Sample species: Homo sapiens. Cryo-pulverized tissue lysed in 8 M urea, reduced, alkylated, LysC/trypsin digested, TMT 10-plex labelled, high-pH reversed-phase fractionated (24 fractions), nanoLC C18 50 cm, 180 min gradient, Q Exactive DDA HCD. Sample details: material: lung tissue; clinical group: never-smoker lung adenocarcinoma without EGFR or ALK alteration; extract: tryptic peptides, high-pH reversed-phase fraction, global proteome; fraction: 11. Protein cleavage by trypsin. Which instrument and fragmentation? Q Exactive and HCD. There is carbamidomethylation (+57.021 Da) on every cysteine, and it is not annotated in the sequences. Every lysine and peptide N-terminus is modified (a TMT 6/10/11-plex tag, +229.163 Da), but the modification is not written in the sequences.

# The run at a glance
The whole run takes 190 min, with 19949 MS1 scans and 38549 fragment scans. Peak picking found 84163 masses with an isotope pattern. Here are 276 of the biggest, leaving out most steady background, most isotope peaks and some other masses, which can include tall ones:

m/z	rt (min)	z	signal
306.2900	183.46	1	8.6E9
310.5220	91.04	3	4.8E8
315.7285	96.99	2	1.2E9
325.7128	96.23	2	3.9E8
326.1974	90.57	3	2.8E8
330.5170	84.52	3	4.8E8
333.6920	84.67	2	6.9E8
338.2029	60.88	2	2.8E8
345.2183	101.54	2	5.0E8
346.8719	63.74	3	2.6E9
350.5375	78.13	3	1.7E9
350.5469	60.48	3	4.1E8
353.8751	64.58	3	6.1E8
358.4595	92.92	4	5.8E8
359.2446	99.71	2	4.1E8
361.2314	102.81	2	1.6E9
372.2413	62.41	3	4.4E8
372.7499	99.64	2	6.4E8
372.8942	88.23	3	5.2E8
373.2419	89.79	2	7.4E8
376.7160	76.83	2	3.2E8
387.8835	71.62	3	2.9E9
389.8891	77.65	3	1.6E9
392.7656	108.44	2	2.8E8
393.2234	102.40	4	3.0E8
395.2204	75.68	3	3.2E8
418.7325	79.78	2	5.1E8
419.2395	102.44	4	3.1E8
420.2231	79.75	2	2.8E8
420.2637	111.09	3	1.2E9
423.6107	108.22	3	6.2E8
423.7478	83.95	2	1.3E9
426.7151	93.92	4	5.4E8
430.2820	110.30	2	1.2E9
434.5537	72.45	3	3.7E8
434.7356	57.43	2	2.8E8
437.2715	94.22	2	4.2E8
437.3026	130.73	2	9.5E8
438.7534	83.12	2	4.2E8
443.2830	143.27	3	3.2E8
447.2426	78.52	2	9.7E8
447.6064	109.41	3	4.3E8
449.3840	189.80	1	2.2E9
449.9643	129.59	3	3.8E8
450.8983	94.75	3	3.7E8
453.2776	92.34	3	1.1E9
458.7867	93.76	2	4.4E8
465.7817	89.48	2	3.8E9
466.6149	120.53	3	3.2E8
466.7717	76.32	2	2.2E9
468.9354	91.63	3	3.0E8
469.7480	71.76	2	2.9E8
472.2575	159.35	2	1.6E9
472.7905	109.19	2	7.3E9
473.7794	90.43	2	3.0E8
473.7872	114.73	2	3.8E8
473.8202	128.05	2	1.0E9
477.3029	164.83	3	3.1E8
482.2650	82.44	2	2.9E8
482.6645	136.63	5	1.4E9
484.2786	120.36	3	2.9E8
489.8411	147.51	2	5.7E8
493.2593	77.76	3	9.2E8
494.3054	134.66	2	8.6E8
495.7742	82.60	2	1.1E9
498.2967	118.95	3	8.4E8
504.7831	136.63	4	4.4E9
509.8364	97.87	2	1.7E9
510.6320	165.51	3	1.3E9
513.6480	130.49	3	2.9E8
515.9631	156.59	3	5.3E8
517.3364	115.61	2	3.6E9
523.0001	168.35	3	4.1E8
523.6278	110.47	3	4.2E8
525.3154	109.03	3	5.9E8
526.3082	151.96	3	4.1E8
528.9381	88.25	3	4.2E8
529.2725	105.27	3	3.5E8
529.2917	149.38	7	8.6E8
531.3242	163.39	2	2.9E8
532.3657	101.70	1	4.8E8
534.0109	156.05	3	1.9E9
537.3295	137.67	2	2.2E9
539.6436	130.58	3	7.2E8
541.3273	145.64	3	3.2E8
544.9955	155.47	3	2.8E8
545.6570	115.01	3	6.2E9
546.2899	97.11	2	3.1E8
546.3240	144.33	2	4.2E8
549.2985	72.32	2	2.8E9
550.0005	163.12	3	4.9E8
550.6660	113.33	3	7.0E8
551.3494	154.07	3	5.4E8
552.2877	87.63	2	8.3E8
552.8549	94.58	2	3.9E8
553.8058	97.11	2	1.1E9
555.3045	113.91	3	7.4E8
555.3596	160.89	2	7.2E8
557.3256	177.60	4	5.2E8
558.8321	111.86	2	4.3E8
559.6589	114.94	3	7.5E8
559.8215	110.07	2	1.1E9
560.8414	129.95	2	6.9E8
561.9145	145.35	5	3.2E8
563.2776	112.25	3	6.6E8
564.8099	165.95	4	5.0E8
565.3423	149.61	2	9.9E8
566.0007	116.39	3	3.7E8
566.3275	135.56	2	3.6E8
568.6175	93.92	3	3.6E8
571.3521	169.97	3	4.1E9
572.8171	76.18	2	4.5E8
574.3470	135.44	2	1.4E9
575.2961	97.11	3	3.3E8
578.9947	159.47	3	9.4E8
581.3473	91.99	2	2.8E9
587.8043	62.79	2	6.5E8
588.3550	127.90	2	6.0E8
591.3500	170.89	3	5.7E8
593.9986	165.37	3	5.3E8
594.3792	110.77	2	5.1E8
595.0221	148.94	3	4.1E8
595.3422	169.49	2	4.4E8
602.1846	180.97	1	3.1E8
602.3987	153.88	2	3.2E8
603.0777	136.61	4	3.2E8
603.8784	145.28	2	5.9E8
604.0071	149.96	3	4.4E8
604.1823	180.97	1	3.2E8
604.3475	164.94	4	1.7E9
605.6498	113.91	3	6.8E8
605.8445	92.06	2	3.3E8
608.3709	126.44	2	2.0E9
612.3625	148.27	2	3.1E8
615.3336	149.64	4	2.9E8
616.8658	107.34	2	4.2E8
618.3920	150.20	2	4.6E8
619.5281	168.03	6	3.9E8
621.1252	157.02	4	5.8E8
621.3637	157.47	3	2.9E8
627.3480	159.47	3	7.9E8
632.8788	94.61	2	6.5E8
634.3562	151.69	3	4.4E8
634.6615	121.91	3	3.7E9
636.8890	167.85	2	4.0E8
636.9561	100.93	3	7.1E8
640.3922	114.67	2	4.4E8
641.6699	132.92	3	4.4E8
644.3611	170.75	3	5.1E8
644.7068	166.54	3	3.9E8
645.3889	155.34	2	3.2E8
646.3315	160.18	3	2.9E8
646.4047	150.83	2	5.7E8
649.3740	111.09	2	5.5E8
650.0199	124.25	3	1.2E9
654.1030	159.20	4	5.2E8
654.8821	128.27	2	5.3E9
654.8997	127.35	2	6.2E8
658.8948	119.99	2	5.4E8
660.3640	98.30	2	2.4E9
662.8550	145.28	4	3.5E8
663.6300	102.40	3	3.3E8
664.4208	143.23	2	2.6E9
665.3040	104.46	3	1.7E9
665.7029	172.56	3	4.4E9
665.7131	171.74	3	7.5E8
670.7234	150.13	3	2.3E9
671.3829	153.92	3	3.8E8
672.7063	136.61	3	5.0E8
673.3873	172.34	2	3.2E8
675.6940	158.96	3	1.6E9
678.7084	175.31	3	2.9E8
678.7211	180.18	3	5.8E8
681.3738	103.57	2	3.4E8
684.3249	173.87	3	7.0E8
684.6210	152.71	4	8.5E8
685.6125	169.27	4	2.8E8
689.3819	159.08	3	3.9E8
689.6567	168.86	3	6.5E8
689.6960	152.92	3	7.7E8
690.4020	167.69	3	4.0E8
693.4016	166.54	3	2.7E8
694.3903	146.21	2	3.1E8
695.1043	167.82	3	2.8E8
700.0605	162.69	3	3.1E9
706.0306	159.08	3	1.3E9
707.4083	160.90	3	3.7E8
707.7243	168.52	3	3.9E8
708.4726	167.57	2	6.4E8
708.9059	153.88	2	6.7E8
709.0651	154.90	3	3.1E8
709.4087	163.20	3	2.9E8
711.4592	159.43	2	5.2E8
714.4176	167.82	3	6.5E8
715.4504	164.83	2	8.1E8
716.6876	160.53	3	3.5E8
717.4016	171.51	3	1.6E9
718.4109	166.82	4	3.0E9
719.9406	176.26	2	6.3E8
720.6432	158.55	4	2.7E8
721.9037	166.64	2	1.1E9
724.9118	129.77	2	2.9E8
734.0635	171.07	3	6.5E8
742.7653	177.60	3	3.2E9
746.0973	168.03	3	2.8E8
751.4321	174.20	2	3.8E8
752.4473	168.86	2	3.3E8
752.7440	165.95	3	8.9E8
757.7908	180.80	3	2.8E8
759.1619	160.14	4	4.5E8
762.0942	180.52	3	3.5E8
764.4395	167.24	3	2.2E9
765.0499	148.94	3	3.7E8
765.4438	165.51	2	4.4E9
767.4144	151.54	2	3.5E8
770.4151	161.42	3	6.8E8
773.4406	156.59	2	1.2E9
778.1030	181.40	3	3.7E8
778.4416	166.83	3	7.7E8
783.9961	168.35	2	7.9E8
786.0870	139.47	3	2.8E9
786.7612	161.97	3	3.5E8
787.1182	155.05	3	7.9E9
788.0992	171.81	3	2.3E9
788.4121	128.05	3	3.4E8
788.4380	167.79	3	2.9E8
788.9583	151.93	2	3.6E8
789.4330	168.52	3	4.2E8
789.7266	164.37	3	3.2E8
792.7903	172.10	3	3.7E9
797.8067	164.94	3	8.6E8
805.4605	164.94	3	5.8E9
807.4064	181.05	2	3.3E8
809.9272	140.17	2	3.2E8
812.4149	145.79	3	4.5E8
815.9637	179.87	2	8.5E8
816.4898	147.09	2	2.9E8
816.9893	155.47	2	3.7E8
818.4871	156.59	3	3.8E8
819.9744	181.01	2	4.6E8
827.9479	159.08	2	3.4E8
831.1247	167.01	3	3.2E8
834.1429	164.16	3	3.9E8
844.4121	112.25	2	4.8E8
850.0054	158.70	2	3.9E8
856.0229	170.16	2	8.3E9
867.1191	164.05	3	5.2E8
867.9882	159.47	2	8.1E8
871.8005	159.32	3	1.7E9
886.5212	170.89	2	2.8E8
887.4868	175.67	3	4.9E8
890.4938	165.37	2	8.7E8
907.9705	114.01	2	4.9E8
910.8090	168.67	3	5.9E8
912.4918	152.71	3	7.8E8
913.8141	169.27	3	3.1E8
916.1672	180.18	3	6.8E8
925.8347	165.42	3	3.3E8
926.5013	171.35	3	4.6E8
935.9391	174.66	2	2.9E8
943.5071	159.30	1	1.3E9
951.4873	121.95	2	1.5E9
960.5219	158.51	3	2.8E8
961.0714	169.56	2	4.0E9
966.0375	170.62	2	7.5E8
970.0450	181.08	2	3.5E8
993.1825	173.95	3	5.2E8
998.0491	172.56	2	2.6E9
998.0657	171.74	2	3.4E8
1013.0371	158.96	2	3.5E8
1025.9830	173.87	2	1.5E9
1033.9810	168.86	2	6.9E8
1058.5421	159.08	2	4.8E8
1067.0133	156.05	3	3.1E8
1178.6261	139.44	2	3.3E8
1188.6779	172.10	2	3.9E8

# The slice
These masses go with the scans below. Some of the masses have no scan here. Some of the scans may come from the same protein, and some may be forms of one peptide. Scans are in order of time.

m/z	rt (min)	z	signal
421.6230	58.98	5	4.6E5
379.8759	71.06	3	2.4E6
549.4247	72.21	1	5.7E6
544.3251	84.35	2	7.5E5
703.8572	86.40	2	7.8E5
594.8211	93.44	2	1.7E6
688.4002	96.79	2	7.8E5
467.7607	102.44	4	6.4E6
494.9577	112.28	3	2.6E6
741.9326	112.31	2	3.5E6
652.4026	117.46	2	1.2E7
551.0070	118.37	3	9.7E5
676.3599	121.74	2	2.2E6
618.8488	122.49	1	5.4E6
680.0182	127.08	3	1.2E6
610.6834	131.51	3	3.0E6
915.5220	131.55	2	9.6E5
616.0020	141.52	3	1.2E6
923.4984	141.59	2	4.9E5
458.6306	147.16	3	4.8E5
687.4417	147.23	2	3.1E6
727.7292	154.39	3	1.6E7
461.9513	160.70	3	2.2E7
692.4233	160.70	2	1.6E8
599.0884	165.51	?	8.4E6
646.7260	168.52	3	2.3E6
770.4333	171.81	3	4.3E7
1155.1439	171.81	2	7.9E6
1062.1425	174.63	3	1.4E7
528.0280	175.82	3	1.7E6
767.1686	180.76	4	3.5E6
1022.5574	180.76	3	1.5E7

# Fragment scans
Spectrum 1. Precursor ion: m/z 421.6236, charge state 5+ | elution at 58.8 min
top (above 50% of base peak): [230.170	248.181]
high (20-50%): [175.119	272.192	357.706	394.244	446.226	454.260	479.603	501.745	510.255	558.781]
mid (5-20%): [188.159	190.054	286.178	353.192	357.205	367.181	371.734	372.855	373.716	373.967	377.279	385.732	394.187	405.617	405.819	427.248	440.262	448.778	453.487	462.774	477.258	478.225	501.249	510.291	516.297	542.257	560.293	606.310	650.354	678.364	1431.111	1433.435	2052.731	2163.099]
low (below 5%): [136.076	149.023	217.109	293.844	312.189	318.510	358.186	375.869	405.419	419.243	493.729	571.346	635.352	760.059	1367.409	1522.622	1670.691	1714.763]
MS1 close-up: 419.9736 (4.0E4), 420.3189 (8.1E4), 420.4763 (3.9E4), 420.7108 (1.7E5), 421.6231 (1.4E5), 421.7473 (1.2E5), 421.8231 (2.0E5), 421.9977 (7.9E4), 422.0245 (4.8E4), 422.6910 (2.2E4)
Likeliest peptide: unidentified

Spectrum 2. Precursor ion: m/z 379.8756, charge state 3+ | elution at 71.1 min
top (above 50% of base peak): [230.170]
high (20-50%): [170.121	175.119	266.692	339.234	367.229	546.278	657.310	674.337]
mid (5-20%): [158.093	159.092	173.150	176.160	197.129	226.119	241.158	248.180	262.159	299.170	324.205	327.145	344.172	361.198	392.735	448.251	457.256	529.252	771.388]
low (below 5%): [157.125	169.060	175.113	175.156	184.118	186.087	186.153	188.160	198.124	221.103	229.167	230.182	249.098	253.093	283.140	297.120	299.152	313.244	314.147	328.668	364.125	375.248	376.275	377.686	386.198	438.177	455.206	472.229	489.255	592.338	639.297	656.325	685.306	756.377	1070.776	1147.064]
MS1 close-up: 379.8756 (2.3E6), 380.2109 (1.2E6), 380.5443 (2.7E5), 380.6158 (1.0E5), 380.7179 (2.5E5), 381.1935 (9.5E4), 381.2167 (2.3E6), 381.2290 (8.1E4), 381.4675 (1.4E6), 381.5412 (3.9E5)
Likeliest peptide: HPQGQWR, 99%
Assigned peaks: 158.093 (y1-NH3); 159.092 (immonium W); 175.119 (y1); 184.118 (b1²⁺); 186.087 (internal QG); 198.124 (internal PQ-CO); 226.119 (internal PQ); 230.170 (whole tag); 283.140 (internal PQG); 314.147 (internal QGQ); 339.234 (a1); 344.172 (y2-NH3); 361.198 (y2); 367.229 (b1); 377.686 (y6-NH3²⁺); 386.198 (y6²⁺); 472.229 (y3-NH3); 489.255 (y3); 529.252 (y4-NH3); 546.278 (y4); 592.338 (b3); 657.310 (y5-NH3); 674.337 (y5); 771.388 (y6)

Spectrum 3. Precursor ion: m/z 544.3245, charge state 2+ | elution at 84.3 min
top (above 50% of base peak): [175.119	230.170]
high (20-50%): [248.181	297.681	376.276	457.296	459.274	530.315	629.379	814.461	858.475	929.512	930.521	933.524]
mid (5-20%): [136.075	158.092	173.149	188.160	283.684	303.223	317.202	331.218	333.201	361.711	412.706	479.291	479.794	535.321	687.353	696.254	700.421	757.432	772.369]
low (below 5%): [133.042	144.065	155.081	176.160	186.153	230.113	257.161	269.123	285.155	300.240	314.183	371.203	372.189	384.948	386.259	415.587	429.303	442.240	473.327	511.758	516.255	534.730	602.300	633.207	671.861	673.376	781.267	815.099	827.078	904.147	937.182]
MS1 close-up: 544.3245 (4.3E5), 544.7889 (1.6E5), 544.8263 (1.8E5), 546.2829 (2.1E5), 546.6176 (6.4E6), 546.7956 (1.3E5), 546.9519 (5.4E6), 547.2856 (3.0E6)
Likeliest peptide: TQAVAGGVR, 99%
Assigned peaks: 158.092 (y1-NH3); 175.119 (y1); 230.170 (whole tag); 257.161 (y2-NH3); 285.155 (internal VAGG); 303.223 (a1); 314.183 (y3-NH3); 331.218 (b1); 371.203 (y4-NH3); 442.240 (y5-NH3); 459.274 (b2); 530.315 (b3); 535.321 (precursor-H2O²⁺); 629.379 (b4); 700.421 (b5); 757.432 (b6); 814.461 (b7)

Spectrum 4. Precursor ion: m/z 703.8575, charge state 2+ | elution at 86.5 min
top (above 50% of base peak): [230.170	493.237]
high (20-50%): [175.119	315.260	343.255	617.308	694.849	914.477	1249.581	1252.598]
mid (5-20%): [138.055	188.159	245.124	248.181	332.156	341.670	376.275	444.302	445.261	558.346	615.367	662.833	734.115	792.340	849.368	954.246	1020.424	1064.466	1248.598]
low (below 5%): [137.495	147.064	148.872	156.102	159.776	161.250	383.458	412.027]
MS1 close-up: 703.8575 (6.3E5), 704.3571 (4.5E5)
Likeliest peptide: LTNGPSN(deam)GSSSR, 99%
Assigned peaks: 175.119 (y1); 230.170 (whole tag); 245.124 (y2-NH3); 315.260 (a1); 332.156 (y3-NH3); 343.255 (b1); 444.302 (b2); 493.237 (y5); 558.346 (b3); 615.367 (b4); 694.849 (precursor-H2O²⁺); 849.368 (y9); 914.477 (b7); 1064.466 (y11)

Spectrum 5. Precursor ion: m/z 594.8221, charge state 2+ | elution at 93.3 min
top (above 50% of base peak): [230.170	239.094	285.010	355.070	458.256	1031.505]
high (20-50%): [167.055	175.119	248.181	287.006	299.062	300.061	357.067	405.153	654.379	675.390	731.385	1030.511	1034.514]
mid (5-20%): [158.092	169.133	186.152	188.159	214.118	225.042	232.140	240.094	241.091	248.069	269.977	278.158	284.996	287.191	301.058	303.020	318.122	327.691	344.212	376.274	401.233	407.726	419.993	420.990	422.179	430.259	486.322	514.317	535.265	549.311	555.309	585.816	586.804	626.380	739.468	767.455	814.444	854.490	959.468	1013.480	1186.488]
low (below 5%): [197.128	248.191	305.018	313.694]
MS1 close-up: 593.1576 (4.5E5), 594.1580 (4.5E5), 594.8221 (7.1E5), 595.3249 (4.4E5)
Likeliest peptide: GGNPVISCR, 99%
Assigned peaks: 158.092 (y1-NH3); 175.119 (y1); 230.170 (whole tag); 287.191 (b1); 318.122 (y2-NH3); 344.212 (b2); 405.153 (y3-NH3); 422.179 (y3); 430.259 (a3); 458.256 (b3); 535.265 (y4); 555.309 (b4); 585.816 (precursor-H2O²⁺); 626.380 (a5); 654.379 (b5); 731.385 (y6); 739.468 (a6); 767.455 (b6); 854.490 (b7)

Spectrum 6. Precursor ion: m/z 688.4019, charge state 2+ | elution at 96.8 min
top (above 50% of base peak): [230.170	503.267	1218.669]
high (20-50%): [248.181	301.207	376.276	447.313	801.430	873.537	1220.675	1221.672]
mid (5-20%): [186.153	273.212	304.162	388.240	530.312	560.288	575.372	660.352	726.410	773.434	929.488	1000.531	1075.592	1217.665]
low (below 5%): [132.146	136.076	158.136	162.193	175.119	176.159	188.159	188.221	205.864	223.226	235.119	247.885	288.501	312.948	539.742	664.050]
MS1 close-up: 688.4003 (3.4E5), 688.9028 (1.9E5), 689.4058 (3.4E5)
Likeliest peptide: ASDGQLQAK, 99%
Assigned peaks: 230.170 (whole tag); 273.212 (a1); 301.207 (b1); 376.276 (y1); 388.240 (b2); 447.313 (y2); 503.267 (b3); 560.288 (b4); 575.372 (y3); 773.434 (a6); 801.430 (b6); 873.537 (y6); 929.488 (b7); 1000.531 (b8); 1075.592 (y8)

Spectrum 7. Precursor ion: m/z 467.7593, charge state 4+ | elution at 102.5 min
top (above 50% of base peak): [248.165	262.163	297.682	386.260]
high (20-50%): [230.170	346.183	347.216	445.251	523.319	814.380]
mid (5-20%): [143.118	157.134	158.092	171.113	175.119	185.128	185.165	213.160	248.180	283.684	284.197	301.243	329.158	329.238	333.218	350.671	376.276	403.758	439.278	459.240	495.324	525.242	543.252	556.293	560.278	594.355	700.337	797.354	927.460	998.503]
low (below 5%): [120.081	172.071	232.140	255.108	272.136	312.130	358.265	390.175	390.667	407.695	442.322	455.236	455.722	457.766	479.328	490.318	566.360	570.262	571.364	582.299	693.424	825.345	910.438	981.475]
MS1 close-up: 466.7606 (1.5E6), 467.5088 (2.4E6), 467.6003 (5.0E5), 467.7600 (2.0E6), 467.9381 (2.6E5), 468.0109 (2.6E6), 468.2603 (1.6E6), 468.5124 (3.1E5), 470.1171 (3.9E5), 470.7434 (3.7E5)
Likeliest peptide: VGHAVLAINGM(ox)DVNGR, 90%
Assigned peaks: 143.118 (internal AV-CO); 157.134 (internal LA-CO); 158.092 (y1-NH3); 171.113 (internal AV); 172.071 (internal NG); 175.119 (y1); 185.128 (internal LA); 185.165 (internal VL-CO); 213.160 (internal VL); 230.170 (whole tag); 232.140 (y2); 262.163 (b3²⁺); 284.197 (internal AVL); 297.682 (b4²⁺); 301.243 (a1); 329.158 (y3-NH3); 329.238 (b1); 346.183 (y3); 347.216 (b5²⁺); 358.265 (a2); 386.260 (b2); 403.758 (b6²⁺); 439.278 (b7²⁺); 445.251 (y4); 495.324 (a3); 523.319 (b3); 543.252 (y5-NH3); 560.278 (y5); 566.360 (a4); 594.355 (b4); 693.424 (b5); 700.337 (y7-CH4SO); 814.380 (y8-CH4SO); 927.460 (y9-CH4SO); 998.503 (y10-CH4SO)

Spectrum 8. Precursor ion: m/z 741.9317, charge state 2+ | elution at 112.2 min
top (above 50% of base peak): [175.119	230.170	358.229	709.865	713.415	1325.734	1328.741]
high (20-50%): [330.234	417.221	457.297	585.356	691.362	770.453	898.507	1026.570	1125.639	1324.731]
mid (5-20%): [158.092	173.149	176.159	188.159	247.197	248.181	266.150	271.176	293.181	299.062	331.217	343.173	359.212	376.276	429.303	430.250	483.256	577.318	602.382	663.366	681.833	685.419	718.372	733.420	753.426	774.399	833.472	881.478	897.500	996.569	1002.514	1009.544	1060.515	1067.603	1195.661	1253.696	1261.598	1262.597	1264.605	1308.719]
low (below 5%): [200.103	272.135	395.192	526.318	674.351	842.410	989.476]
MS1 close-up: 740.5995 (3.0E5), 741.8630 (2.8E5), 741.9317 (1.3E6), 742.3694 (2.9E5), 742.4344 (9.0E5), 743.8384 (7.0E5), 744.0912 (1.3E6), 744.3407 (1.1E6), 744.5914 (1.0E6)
Likeliest peptide: QVQQPSVAQLR, 99%
Assigned peaks: 158.092 (y1-NH3); 175.119 (y1); 200.103 (internal AQ); 230.170 (whole tag); 271.176 (y2-NH3); 330.234 (a1); 358.229 (b1); 429.303 (a2); 457.297 (b2); 483.256 (internal PSVAQ); 585.356 (b3); 685.419 (a4); 713.415 (b4); 733.420 (precursor-NH3²⁺); 753.426 (y7-NH3); 770.453 (y7); 881.478 (y8-NH3); 897.500 (b6); 898.507 (y8); 996.569 (b7); 1009.544 (y9-NH3); 1026.570 (y9); 1067.603 (b8); 1125.639 (y10); 1195.661 (b9)

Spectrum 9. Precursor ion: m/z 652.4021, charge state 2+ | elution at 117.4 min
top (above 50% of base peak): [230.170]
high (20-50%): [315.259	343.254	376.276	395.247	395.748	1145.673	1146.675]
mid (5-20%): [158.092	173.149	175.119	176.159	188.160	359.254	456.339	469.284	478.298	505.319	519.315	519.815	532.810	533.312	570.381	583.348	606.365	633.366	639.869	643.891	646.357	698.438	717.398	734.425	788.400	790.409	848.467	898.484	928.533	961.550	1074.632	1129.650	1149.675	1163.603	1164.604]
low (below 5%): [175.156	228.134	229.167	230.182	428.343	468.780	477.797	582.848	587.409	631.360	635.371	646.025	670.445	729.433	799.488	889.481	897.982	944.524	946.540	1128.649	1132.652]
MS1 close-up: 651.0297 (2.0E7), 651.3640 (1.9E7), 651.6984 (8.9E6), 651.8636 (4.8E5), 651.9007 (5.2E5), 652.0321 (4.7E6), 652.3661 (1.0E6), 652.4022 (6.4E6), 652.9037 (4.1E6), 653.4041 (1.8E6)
Likeliest peptide: LLNQTEK, 99%
Assigned peaks: 230.170 (whole tag); 315.259 (a1); 343.254 (b1); 376.276 (y1); 428.343 (a2); 456.339 (b2); 505.319 (y2); 570.381 (b3); 606.365 (y3); 643.891 (precursor-NH3²⁺); 670.445 (a4); 698.438 (b4); 717.398 (y4-NH3); 734.425 (y4); 799.488 (b5); 848.467 (y5); 928.533 (b6); 944.524 (y6-NH3); 961.550 (y6)

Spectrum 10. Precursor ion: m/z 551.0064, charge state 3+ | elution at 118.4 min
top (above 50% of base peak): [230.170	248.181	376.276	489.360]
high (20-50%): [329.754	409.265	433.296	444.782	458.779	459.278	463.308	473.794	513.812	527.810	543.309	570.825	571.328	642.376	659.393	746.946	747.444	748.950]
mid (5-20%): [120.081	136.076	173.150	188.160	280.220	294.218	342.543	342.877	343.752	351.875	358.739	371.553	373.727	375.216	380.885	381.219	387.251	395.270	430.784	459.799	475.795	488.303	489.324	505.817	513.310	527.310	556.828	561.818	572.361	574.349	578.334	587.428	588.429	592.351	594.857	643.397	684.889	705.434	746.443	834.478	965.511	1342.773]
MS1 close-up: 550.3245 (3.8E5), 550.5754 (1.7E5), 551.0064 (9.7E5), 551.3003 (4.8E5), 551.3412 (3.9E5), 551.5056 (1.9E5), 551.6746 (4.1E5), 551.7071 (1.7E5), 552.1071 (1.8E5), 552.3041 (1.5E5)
Likeliest peptide: KVMELESK, 99%
Assigned peaks: 230.170 (whole tag); 294.218 (b1²⁺); 343.752 (b2²⁺); 376.276 (y1); 463.308 (y2); 473.794 (b4²⁺); 587.428 (b1); 592.351 (y3); 594.857 (b6²⁺); 705.434 (y4); 834.478 (y5); 965.511 (y6)

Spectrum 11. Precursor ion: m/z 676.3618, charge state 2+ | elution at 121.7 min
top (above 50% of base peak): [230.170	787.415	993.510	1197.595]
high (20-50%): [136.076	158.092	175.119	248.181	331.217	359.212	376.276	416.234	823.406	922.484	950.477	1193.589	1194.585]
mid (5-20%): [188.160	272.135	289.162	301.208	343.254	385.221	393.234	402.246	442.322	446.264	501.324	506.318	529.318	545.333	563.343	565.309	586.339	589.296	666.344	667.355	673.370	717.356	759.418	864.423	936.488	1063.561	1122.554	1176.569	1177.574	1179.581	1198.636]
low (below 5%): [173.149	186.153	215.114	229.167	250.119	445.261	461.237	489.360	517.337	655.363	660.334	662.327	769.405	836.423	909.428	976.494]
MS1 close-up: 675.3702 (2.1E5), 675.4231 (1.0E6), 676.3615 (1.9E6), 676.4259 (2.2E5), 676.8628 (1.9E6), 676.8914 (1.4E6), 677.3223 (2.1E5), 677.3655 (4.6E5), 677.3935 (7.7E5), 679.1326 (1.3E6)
Likeliest peptide: EGLGSNYLGGR, 99%
Assigned peaks: 136.076 (immonium Y); 158.092 (y1-NH3); 175.119 (y1); 215.114 (y2-NH3); 230.170 (whole tag); 272.135 (y3-NH3); 289.162 (y3); 331.217 (a1); 359.212 (b1); 385.221 (y4-NH3); 402.246 (y4); 416.234 (b2); 501.324 (a3); 529.318 (b3); 565.309 (y5); 586.339 (b4); 655.363 (b5-H2O); 662.327 (y6-NH3); 667.355 (precursor-H2O²⁺); 673.370 (b5); 759.418 (a6); 769.405 (b6-H2O); 787.415 (b6); 823.406 (y8); 922.484 (a7); 936.488 (y9); 950.477 (b7); 993.510 (y10); 1063.561 (b8)

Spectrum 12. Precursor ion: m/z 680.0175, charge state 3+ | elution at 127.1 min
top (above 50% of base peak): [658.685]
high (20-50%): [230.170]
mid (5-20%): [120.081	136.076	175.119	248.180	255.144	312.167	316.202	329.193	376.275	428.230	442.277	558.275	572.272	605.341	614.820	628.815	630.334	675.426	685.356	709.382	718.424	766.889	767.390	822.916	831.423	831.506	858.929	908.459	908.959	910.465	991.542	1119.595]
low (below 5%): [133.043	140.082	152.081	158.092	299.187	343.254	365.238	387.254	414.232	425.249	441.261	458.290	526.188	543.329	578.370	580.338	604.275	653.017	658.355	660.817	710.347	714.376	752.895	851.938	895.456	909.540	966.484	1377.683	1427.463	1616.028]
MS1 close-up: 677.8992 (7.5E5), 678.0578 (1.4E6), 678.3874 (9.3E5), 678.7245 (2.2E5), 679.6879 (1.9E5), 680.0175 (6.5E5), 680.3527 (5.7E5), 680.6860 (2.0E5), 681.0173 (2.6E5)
Likeliest peptide: M(ox)QREEQCILYLGPR, 99%
Assigned peaks: 133.043 (immonium C(cam)); 136.076 (immonium Y); 158.092 (y1-NH3); 175.119 (y1); 230.170 (whole tag); 255.144 (y2-NH3); 312.167 (y3-NH3); 329.193 (y3); 425.249 (y4-NH3); 442.277 (y4); 604.275 (b7²⁺); 605.341 (y5); 658.685 (precursor-CH4SO³⁺); 660.817 (b8²⁺); 718.424 (y6); 767.390 (y12²⁺); 822.916 (y13-NH3²⁺); 831.423 (y13²⁺); 831.506 (y7); 991.542 (y8); 1119.595 (y9); 1377.683 (y11)

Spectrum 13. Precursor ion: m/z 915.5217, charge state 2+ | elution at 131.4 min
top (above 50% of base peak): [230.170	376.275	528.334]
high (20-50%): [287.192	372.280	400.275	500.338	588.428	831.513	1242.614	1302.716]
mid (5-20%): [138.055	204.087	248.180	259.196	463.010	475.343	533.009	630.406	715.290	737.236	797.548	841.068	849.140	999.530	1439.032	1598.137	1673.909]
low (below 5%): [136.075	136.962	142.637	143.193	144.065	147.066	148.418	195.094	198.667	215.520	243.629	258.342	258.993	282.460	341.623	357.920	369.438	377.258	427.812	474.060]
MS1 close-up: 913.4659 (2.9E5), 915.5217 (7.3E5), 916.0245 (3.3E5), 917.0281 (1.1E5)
Likeliest peptide: GLQPGTTDQDLVK, 99%
Assigned peaks: 230.170 (whole tag); 259.196 (a1); 287.192 (b1); 372.280 (a2); 376.275 (y1); 400.275 (b2); 475.343 (y2); 500.338 (a3); 528.334 (b3); 588.428 (y3); 831.513 (y5); 999.530 (b8); 1242.614 (b10); 1302.716 (y10)

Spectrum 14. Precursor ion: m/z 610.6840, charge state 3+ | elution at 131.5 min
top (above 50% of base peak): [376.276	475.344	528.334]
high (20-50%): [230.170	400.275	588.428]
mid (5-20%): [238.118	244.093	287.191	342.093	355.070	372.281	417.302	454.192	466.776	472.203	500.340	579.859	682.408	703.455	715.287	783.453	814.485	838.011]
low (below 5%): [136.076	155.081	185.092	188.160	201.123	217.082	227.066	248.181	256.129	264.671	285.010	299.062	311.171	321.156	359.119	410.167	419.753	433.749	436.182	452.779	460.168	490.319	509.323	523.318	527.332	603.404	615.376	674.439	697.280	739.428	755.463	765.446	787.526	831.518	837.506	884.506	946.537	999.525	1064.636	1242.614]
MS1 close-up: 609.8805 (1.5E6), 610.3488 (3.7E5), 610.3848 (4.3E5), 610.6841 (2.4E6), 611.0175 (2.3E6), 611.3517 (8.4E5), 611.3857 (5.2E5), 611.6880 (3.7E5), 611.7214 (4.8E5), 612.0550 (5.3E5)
Same neutral mass as scan 13, at another charge and at about the same time. The peaks in common include that scan's b2, b3, b8, b10, y1, y2, y3 and y5.
Likeliest peptide: GLQPGTTDQDLVK, 99%
Assigned peaks: 155.081 (internal PG); 217.082 (internal TD); 230.170 (whole tag); 238.118 (internal PGT-H2O); 244.093 (internal DQ); 256.129 (internal PGT); 287.191 (b1); 359.119 (internal DQD); 372.281 (a2); 376.276 (y1); 400.275 (b2); 460.168 (internal TDQD); 472.203 (internal DQDL); 475.344 (y2); 500.340 (a3); 528.334 (b3); 588.428 (y3); 682.408 (b5); 703.455 (y4); 755.463 (a6); 765.446 (b6-H2O); 783.453 (b6); 814.485 (y5-NH3); 831.518 (y5); 884.506 (b7); 946.537 (y6); 999.525 (b8); 1242.614 (b10)

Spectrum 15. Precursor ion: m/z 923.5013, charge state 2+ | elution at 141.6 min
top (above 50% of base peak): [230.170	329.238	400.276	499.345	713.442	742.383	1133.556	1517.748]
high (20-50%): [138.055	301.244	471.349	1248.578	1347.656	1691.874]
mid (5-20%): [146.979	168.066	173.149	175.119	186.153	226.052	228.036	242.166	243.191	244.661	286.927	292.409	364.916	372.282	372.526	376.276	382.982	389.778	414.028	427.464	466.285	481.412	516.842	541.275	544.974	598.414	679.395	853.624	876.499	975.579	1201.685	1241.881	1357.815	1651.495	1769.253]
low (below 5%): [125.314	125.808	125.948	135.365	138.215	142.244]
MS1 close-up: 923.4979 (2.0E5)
Likeliest peptide: VAVVDYVEPSPQGTR, 99%
Assigned peaks: 175.119 (y1); 230.170 (whole tag); 301.244 (a1); 329.238 (b1); 372.282 (a2); 400.276 (b2); 471.349 (a3); 499.345 (b3); 541.275 (y5-NH3); 598.414 (b4); 713.442 (b5); 742.383 (y7); 876.499 (b6); 975.579 (b7); 1133.556 (y10); 1201.685 (b9); 1248.578 (y11); 1347.656 (y12); 1517.748 (y14)

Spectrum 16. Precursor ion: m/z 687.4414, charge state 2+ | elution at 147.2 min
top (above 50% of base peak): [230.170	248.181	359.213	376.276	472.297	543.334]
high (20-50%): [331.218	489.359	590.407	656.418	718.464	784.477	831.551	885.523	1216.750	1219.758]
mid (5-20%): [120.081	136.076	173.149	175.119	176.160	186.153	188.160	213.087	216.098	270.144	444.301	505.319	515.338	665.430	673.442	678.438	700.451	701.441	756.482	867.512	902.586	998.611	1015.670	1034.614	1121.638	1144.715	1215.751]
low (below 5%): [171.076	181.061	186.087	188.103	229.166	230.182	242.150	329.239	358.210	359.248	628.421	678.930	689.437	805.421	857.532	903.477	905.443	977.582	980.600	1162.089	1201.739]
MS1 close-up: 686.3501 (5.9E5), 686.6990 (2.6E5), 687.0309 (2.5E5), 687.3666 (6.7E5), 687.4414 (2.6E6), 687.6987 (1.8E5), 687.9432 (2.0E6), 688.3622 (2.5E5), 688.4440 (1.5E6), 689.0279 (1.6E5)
Likeliest peptide: ELALQTLK, 99%
Assigned peaks: 230.170 (whole tag); 242.150 (internal LQ); 331.218 (a1); 359.213 (b1); 359.248 (y1-NH3); 376.276 (y1); 444.301 (a2); 472.297 (b2); 489.359 (y2); 515.338 (a3); 543.334 (b3); 590.407 (y3); 628.421 (a4); 656.418 (b4); 678.438 (precursor-H2O²⁺); 678.930 (precursor-NH3²⁺); 700.451 (y4-H2O); 701.441 (y4-NH3); 718.464 (y4); 756.482 (a5); 784.477 (b5); 831.551 (y5); 857.532 (a6); 867.512 (b6-H2O); 885.523 (b6); 902.586 (y6); 980.600 (b7-H2O); 998.611 (b7); 1015.670 (y7)

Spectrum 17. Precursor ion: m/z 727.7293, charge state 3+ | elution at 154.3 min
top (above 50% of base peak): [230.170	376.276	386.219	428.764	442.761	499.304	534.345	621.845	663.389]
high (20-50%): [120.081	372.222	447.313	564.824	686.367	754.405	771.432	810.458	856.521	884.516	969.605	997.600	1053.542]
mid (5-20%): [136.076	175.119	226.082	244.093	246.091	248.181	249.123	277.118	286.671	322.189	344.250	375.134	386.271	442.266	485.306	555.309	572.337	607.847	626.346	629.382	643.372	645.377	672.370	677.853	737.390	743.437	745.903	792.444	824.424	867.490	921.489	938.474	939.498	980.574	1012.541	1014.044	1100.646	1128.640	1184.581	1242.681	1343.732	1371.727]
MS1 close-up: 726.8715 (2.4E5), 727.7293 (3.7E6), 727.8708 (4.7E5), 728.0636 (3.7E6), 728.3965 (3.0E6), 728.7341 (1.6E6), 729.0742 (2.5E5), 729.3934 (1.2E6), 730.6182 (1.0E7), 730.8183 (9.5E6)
Likeliest peptide: RGEAQLLMNEFESAK, 99%
Assigned peaks: 120.081 (immonium F); 226.082 (internal NE-H2O); 230.170 (whole tag); 244.093 (internal NE); 246.091 (internal MN); 249.123 (internal EF-CO); 277.118 (internal EF); 286.671 (b3²⁺); 322.189 (b4²⁺); 375.134 (internal MNE); 376.276 (y1); 386.219 (b5²⁺); 386.271 (b1); 442.761 (b6²⁺); 447.313 (y2); 499.304 (b7²⁺); 534.345 (y3); 555.309 (b3-NH3); 564.824 (b8²⁺); 572.337 (b3); 621.845 (b9²⁺); 626.346 (b4-NH3); 643.372 (b4); 645.377 (y4-H2O); 663.389 (y4); 677.853 (b10-NH3²⁺); 686.367 (b10²⁺); 743.437 (a5); 754.405 (b5-NH3); 771.432 (b5); 792.444 (y5-H2O); 810.458 (y5); 824.424 (b12²⁺); 856.521 (a6); 867.490 (b6-NH3); 884.516 (b6); 921.489 (y6-H2O); 939.498 (y6); 969.605 (a7); 980.574 (b7-NH3); 997.600 (b7); 1053.542 (y7); 1100.646 (a8); 1128.640 (b8); 1184.581 (y8); 1242.681 (b9); 1343.732 (a10); 1371.727 (b10)

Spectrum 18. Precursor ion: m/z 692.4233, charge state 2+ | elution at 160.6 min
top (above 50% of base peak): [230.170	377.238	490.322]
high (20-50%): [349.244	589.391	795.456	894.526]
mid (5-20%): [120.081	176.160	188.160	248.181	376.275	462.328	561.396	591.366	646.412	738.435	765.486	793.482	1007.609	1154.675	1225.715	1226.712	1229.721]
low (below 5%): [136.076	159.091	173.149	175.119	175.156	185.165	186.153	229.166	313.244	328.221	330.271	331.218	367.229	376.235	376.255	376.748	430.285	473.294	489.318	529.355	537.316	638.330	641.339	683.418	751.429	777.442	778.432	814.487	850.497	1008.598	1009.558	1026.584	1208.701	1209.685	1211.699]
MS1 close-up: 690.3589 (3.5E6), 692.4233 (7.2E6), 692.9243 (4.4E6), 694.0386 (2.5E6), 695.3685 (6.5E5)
Likeliest peptide: FLVGFTNK, 99%
Assigned peaks: 120.081 (immonium F); 230.170 (whole tag); 349.244 (a1); 376.275 (y1); 377.238 (b1); 462.328 (a2); 473.294 (y2-NH3); 490.322 (b2); 561.396 (a3); 589.391 (b3); 591.366 (y3); 646.412 (b4); 683.418 (precursor-H2O²⁺); 738.435 (y4); 765.486 (a5); 777.442 (y5-H2O); 778.432 (y5-NH3); 793.482 (b5); 795.456 (y5); 894.526 (b6); 1007.609 (y7)

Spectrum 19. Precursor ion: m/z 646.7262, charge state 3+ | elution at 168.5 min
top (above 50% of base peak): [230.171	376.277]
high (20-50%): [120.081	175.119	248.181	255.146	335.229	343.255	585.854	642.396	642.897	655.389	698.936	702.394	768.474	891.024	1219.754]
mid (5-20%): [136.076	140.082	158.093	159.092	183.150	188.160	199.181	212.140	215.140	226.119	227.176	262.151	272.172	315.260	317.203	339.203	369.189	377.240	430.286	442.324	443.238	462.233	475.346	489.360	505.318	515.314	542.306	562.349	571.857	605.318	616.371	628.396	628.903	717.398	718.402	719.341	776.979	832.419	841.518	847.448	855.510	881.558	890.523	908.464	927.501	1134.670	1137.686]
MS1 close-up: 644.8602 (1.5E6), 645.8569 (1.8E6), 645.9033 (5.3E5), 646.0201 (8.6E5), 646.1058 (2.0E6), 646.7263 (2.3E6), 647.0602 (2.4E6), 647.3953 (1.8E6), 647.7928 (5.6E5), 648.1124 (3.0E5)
Likeliest peptide: FWRPQLLLLVGNPR, 99%
Assigned peaks: 120.081 (immonium F); 158.093 (y1-NH3); 159.092 (immonium W); 175.119 (y1); 230.171 (whole tag); 255.146 (y2-NH3); 272.172 (y2); 339.203 (internal PQL); 369.189 (y3-NH3); 377.240 (b1); 443.238 (y4); 542.306 (y5); 585.854 (b7²⁺); 642.396 (b8²⁺); 642.897 (b8²⁺+i); 655.389 (y6); 698.936 (b9²⁺); 702.394 (b3-NH3); 768.474 (y7); 776.979 (b11²⁺); 881.558 (y8); 927.501 (b5-NH3); 1219.754 (y11)

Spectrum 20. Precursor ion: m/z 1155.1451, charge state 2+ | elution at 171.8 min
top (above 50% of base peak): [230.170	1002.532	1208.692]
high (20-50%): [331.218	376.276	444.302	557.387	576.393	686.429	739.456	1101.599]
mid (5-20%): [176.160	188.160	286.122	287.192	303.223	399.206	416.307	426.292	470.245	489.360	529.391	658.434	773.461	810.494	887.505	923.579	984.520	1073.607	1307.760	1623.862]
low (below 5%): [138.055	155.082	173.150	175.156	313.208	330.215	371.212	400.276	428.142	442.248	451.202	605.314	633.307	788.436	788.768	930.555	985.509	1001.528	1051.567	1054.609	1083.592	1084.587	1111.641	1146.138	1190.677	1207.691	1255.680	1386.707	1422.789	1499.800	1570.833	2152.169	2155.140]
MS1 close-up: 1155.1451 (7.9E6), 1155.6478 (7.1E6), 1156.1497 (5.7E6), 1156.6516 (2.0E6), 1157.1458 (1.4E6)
Likeliest peptide: TILESNDVPGMLAYSLK, 99%
Assigned peaks: 155.082 (internal PG); 230.170 (whole tag); 286.122 (internal PGM); 303.223 (a1); 331.218 (b1); 376.276 (y1); 399.206 (internal PGML); 416.307 (a2); 426.292 (b2-H2O); 444.302 (b2); 470.245 (internal PGMLA); 489.360 (y2); 529.391 (a3); 557.387 (b3); 576.393 (y3); 633.307 (internal PGMLAY); 658.434 (a4); 686.429 (b4); 739.456 (y4); 773.461 (b5); 810.494 (y5); 887.505 (b6); 923.579 (y6); 984.520 (b7-H2O); 985.509 (b7-NH3); 1002.532 (b7); 1054.609 (y7); 1073.607 (a8); 1083.592 (b8-H2O); 1101.599 (b8); 1111.641 (y8); 1146.138 (precursor-H2O²⁺); 1190.677 (y9-H2O); 1208.692 (y9); 1255.680 (b10); 1307.760 (y10); 1386.707 (b11); 1422.789 (y11); 1499.800 (b12); 1570.833 (b13); 1623.862 (y13)

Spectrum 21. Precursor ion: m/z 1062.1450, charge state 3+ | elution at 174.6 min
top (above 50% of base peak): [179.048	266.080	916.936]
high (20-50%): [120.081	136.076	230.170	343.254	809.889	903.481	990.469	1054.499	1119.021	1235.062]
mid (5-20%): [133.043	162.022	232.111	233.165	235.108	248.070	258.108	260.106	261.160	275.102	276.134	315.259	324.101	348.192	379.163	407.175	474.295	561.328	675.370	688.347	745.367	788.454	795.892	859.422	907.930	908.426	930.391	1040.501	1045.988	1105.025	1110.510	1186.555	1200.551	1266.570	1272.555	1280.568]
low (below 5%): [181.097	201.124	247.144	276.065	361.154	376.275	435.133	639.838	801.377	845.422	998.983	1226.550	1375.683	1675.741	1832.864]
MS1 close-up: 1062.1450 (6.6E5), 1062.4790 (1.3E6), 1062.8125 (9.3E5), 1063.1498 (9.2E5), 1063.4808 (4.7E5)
Likeliest peptide: LMSNLDSNRDNEVDFQEYCVFLSC, 99%
Assigned peaks: 120.081 (immonium F); 133.043 (immonium C(cam)); 136.076 (immonium Y); 179.048 (y1); 201.124 (internal LS); 230.170 (whole tag); 232.111 (internal CV-CO); 233.165 (internal FL-CO); 247.144 (internal VF); 248.070 (y2-H2O); 258.108 (internal QE); 260.106 (internal CV); 261.160 (internal FL); 266.080 (y2); 276.134 (internal FQ); 315.259 (a1); 324.101 (internal YC); 343.254 (b1); 348.192 (internal FLS); 361.154 (y3-H2O); 379.163 (y3); 407.175 (internal CVF); 474.295 (b2); 561.328 (b3); 675.370 (b4); 688.347 (b10²⁺); 745.367 (b11²⁺); 788.454 (b5); 801.377 (b12-NH3²⁺); 809.889 (b12²⁺); 859.422 (b13²⁺); 903.481 (b6); 907.930 (b14-H2O²⁺); 908.426 (b14-NH3²⁺); 916.936 (b14²⁺); 930.391 (y7-H2O); 990.469 (b15²⁺); 1045.988 (b16-NH3²⁺); 1054.499 (b16²⁺); 1110.510 (b17-NH3²⁺); 1119.021 (b17²⁺); 1200.551 (b18²⁺); 1280.568 (b19²⁺); 1375.683 (b10); 1832.864 (b14)

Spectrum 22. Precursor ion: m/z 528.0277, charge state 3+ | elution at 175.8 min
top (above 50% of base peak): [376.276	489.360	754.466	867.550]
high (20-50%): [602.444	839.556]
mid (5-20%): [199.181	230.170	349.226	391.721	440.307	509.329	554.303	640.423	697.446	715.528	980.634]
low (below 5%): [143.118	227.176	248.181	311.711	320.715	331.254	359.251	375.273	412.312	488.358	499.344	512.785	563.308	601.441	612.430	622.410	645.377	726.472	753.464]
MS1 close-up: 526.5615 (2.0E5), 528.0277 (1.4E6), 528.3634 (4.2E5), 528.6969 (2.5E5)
Likeliest peptide: PLSIGGIIILK, 99%
Assigned peaks: 199.181 (internal II-CO); 227.176 (internal II); 230.170 (whole tag); 359.251 (y1-NH3); 376.276 (y1); 412.312 (a2); 440.307 (b2); 489.360 (y2); 499.344 (a3); 509.329 (b3-H2O); 602.444 (y3); 612.430 (a4); 622.410 (b4-H2O); 640.423 (b4); 697.446 (b5); 715.528 (y4); 726.472 (a6); 754.466 (b6); 839.556 (a7); 867.550 (b7); 980.634 (b8)

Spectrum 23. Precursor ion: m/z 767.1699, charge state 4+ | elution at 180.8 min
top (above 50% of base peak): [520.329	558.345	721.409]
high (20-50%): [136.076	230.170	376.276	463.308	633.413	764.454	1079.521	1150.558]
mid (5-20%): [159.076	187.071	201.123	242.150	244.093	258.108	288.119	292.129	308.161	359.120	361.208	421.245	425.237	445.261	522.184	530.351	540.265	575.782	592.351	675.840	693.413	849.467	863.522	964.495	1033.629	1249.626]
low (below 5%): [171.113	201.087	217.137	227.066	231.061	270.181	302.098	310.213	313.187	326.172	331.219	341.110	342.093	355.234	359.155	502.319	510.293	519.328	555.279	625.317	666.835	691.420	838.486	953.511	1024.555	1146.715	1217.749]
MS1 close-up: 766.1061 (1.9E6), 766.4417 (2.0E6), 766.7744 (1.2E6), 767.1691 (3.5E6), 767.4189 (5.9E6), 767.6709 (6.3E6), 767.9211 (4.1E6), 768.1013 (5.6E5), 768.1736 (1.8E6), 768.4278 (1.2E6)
Likeliest peptide: TNLYQDDAVTGEAAGLALGLVMLGSK, 99%
Assigned peaks: 136.076 (immonium Y); 159.076 (internal TG); 171.113 (internal AV); 187.071 (internal DA); 201.087 (internal EA); 201.123 (internal VT); 230.170 (whole tag); 231.061 (internal DD); 242.150 (internal AGL); 244.093 (internal QD); 258.108 (internal GEA); 270.181 (internal GLV); 288.119 (internal TGE); 292.129 (internal YQ); 302.098 (internal DDA); 313.187 (internal AAGL); 331.219 (b1); 355.234 (internal GLAL); 359.120 (internal QDD); 359.155 (internal TGEA); 376.276 (y1); 445.261 (b2); 463.308 (y2); 502.319 (y3-H2O); 520.329 (y3); 522.184 (internal YQDD); 530.351 (a3); 558.345 (b3); 633.413 (y4); 693.413 (a4); 721.409 (b4); 764.454 (y5); 849.467 (b5); 863.522 (y6); 964.495 (b6); 1033.629 (y8); 1079.521 (b7); 1146.715 (y9); 1150.558 (b8); 1217.749 (y10); 1249.626 (b9)

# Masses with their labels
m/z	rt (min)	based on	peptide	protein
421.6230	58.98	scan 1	not assigned	-
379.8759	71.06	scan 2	HPQGQWR	TJP3
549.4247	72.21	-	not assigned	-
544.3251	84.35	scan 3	TQAVAGGVR	TXNRD2
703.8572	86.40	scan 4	LTNGPSN(deam)GSSSR	WTAP
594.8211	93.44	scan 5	GGNPVISCR	SH2D3A
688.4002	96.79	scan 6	ASDGQLQAK	SH2D3A
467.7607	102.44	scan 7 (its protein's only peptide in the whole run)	VGHAVLAINGM(ox)DVNGR	TRAPPC4 (rests on one peptide)
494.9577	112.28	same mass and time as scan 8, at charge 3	QVQQPSVAQLR	WTAP
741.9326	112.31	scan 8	QVQQPSVAQLR	WTAP
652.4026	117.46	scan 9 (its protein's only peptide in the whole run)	LLNQTEK	CORO2A (rests on one peptide)
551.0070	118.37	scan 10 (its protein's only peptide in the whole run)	KVMELESK	PAFAH1B1 (rests on one peptide)
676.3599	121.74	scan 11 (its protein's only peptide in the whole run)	EGLGSNYLGGR	FOXRED1 (rests on one peptide)
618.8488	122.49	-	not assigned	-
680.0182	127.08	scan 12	M(ox)QREEQCILYLGPR	FKBP5
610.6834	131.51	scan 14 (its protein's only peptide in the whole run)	GLQPGTTDQDLVK	RBMS2 (rests on one peptide)
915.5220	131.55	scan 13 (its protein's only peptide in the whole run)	GLQPGTTDQDLVK	RBMS2 (rests on one peptide)
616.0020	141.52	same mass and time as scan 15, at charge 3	VAVVDYVEPSPQGTR	TXNRD2
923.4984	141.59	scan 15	VAVVDYVEPSPQGTR	TXNRD2
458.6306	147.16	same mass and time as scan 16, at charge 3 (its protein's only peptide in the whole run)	ELALQTLK	DDX54 (rests on one peptide)
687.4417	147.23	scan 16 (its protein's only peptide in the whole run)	ELALQTLK	DDX54 (rests on one peptide)
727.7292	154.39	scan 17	RGEAQLLMNEFESAK	FKBP5
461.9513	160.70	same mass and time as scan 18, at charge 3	FLVGFTNK	SSR1
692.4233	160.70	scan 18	FLVGFTNK	SSR1
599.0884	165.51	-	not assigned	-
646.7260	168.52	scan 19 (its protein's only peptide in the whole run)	FWRPQLLLLVGNPR	SLC12A9 (rests on one peptide)
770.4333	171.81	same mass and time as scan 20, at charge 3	TILESNDVPGMLAYSLK	PSMD1
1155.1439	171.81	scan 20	TILESNDVPGMLAYSLK	PSMD1
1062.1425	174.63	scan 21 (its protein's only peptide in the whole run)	LMSNLDSNRDNEVDFQEYCVFLSC	S100A4 (rests on one peptide)
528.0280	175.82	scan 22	PLSIGGIIILK	PSMD1
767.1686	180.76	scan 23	TNLYQDDAVTGEAAGLALGLVMLGSK	PSMD1
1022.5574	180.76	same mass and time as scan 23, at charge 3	TNLYQDDAVTGEAAGLALGLVMLGSK	PSMD1

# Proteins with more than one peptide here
- Scans 3 and 15: 2 peptides of Thioredoxin reductase 2, mitochondrial (TXNRD2, Q9NNW7). These scans cover residues 19-27 and 65-79 of its 524 residues.
- Scans 4 and 8: 2 peptides of Pre-mRNA-splicing regulator WTAP (WTAP, Q15007). These scans cover residues 99-109 and 273-284 of its 396 residues.
- Scans 5 and 6: 2 peptides of SH2 domain-containing protein 3A (SH2D3A, Q9BRG2). These scans cover residues 44-52 and 200-208 of its 576 residues.
- Scans 12 and 17: 2 peptides of Peptidyl-prolyl cis-trans isomerase FKBP5 (FKBP5, Q13451). These scans cover residues 209-222 and 357-371 of its 457 residues.
- Scans 20, 22 and 23: 3 peptides of 26S proteasome non-ATPase regulatory subunit 1 (PSMD1, Q99460). These scans cover residues 166-182, 499-524 and 905-915 of its 953 residues.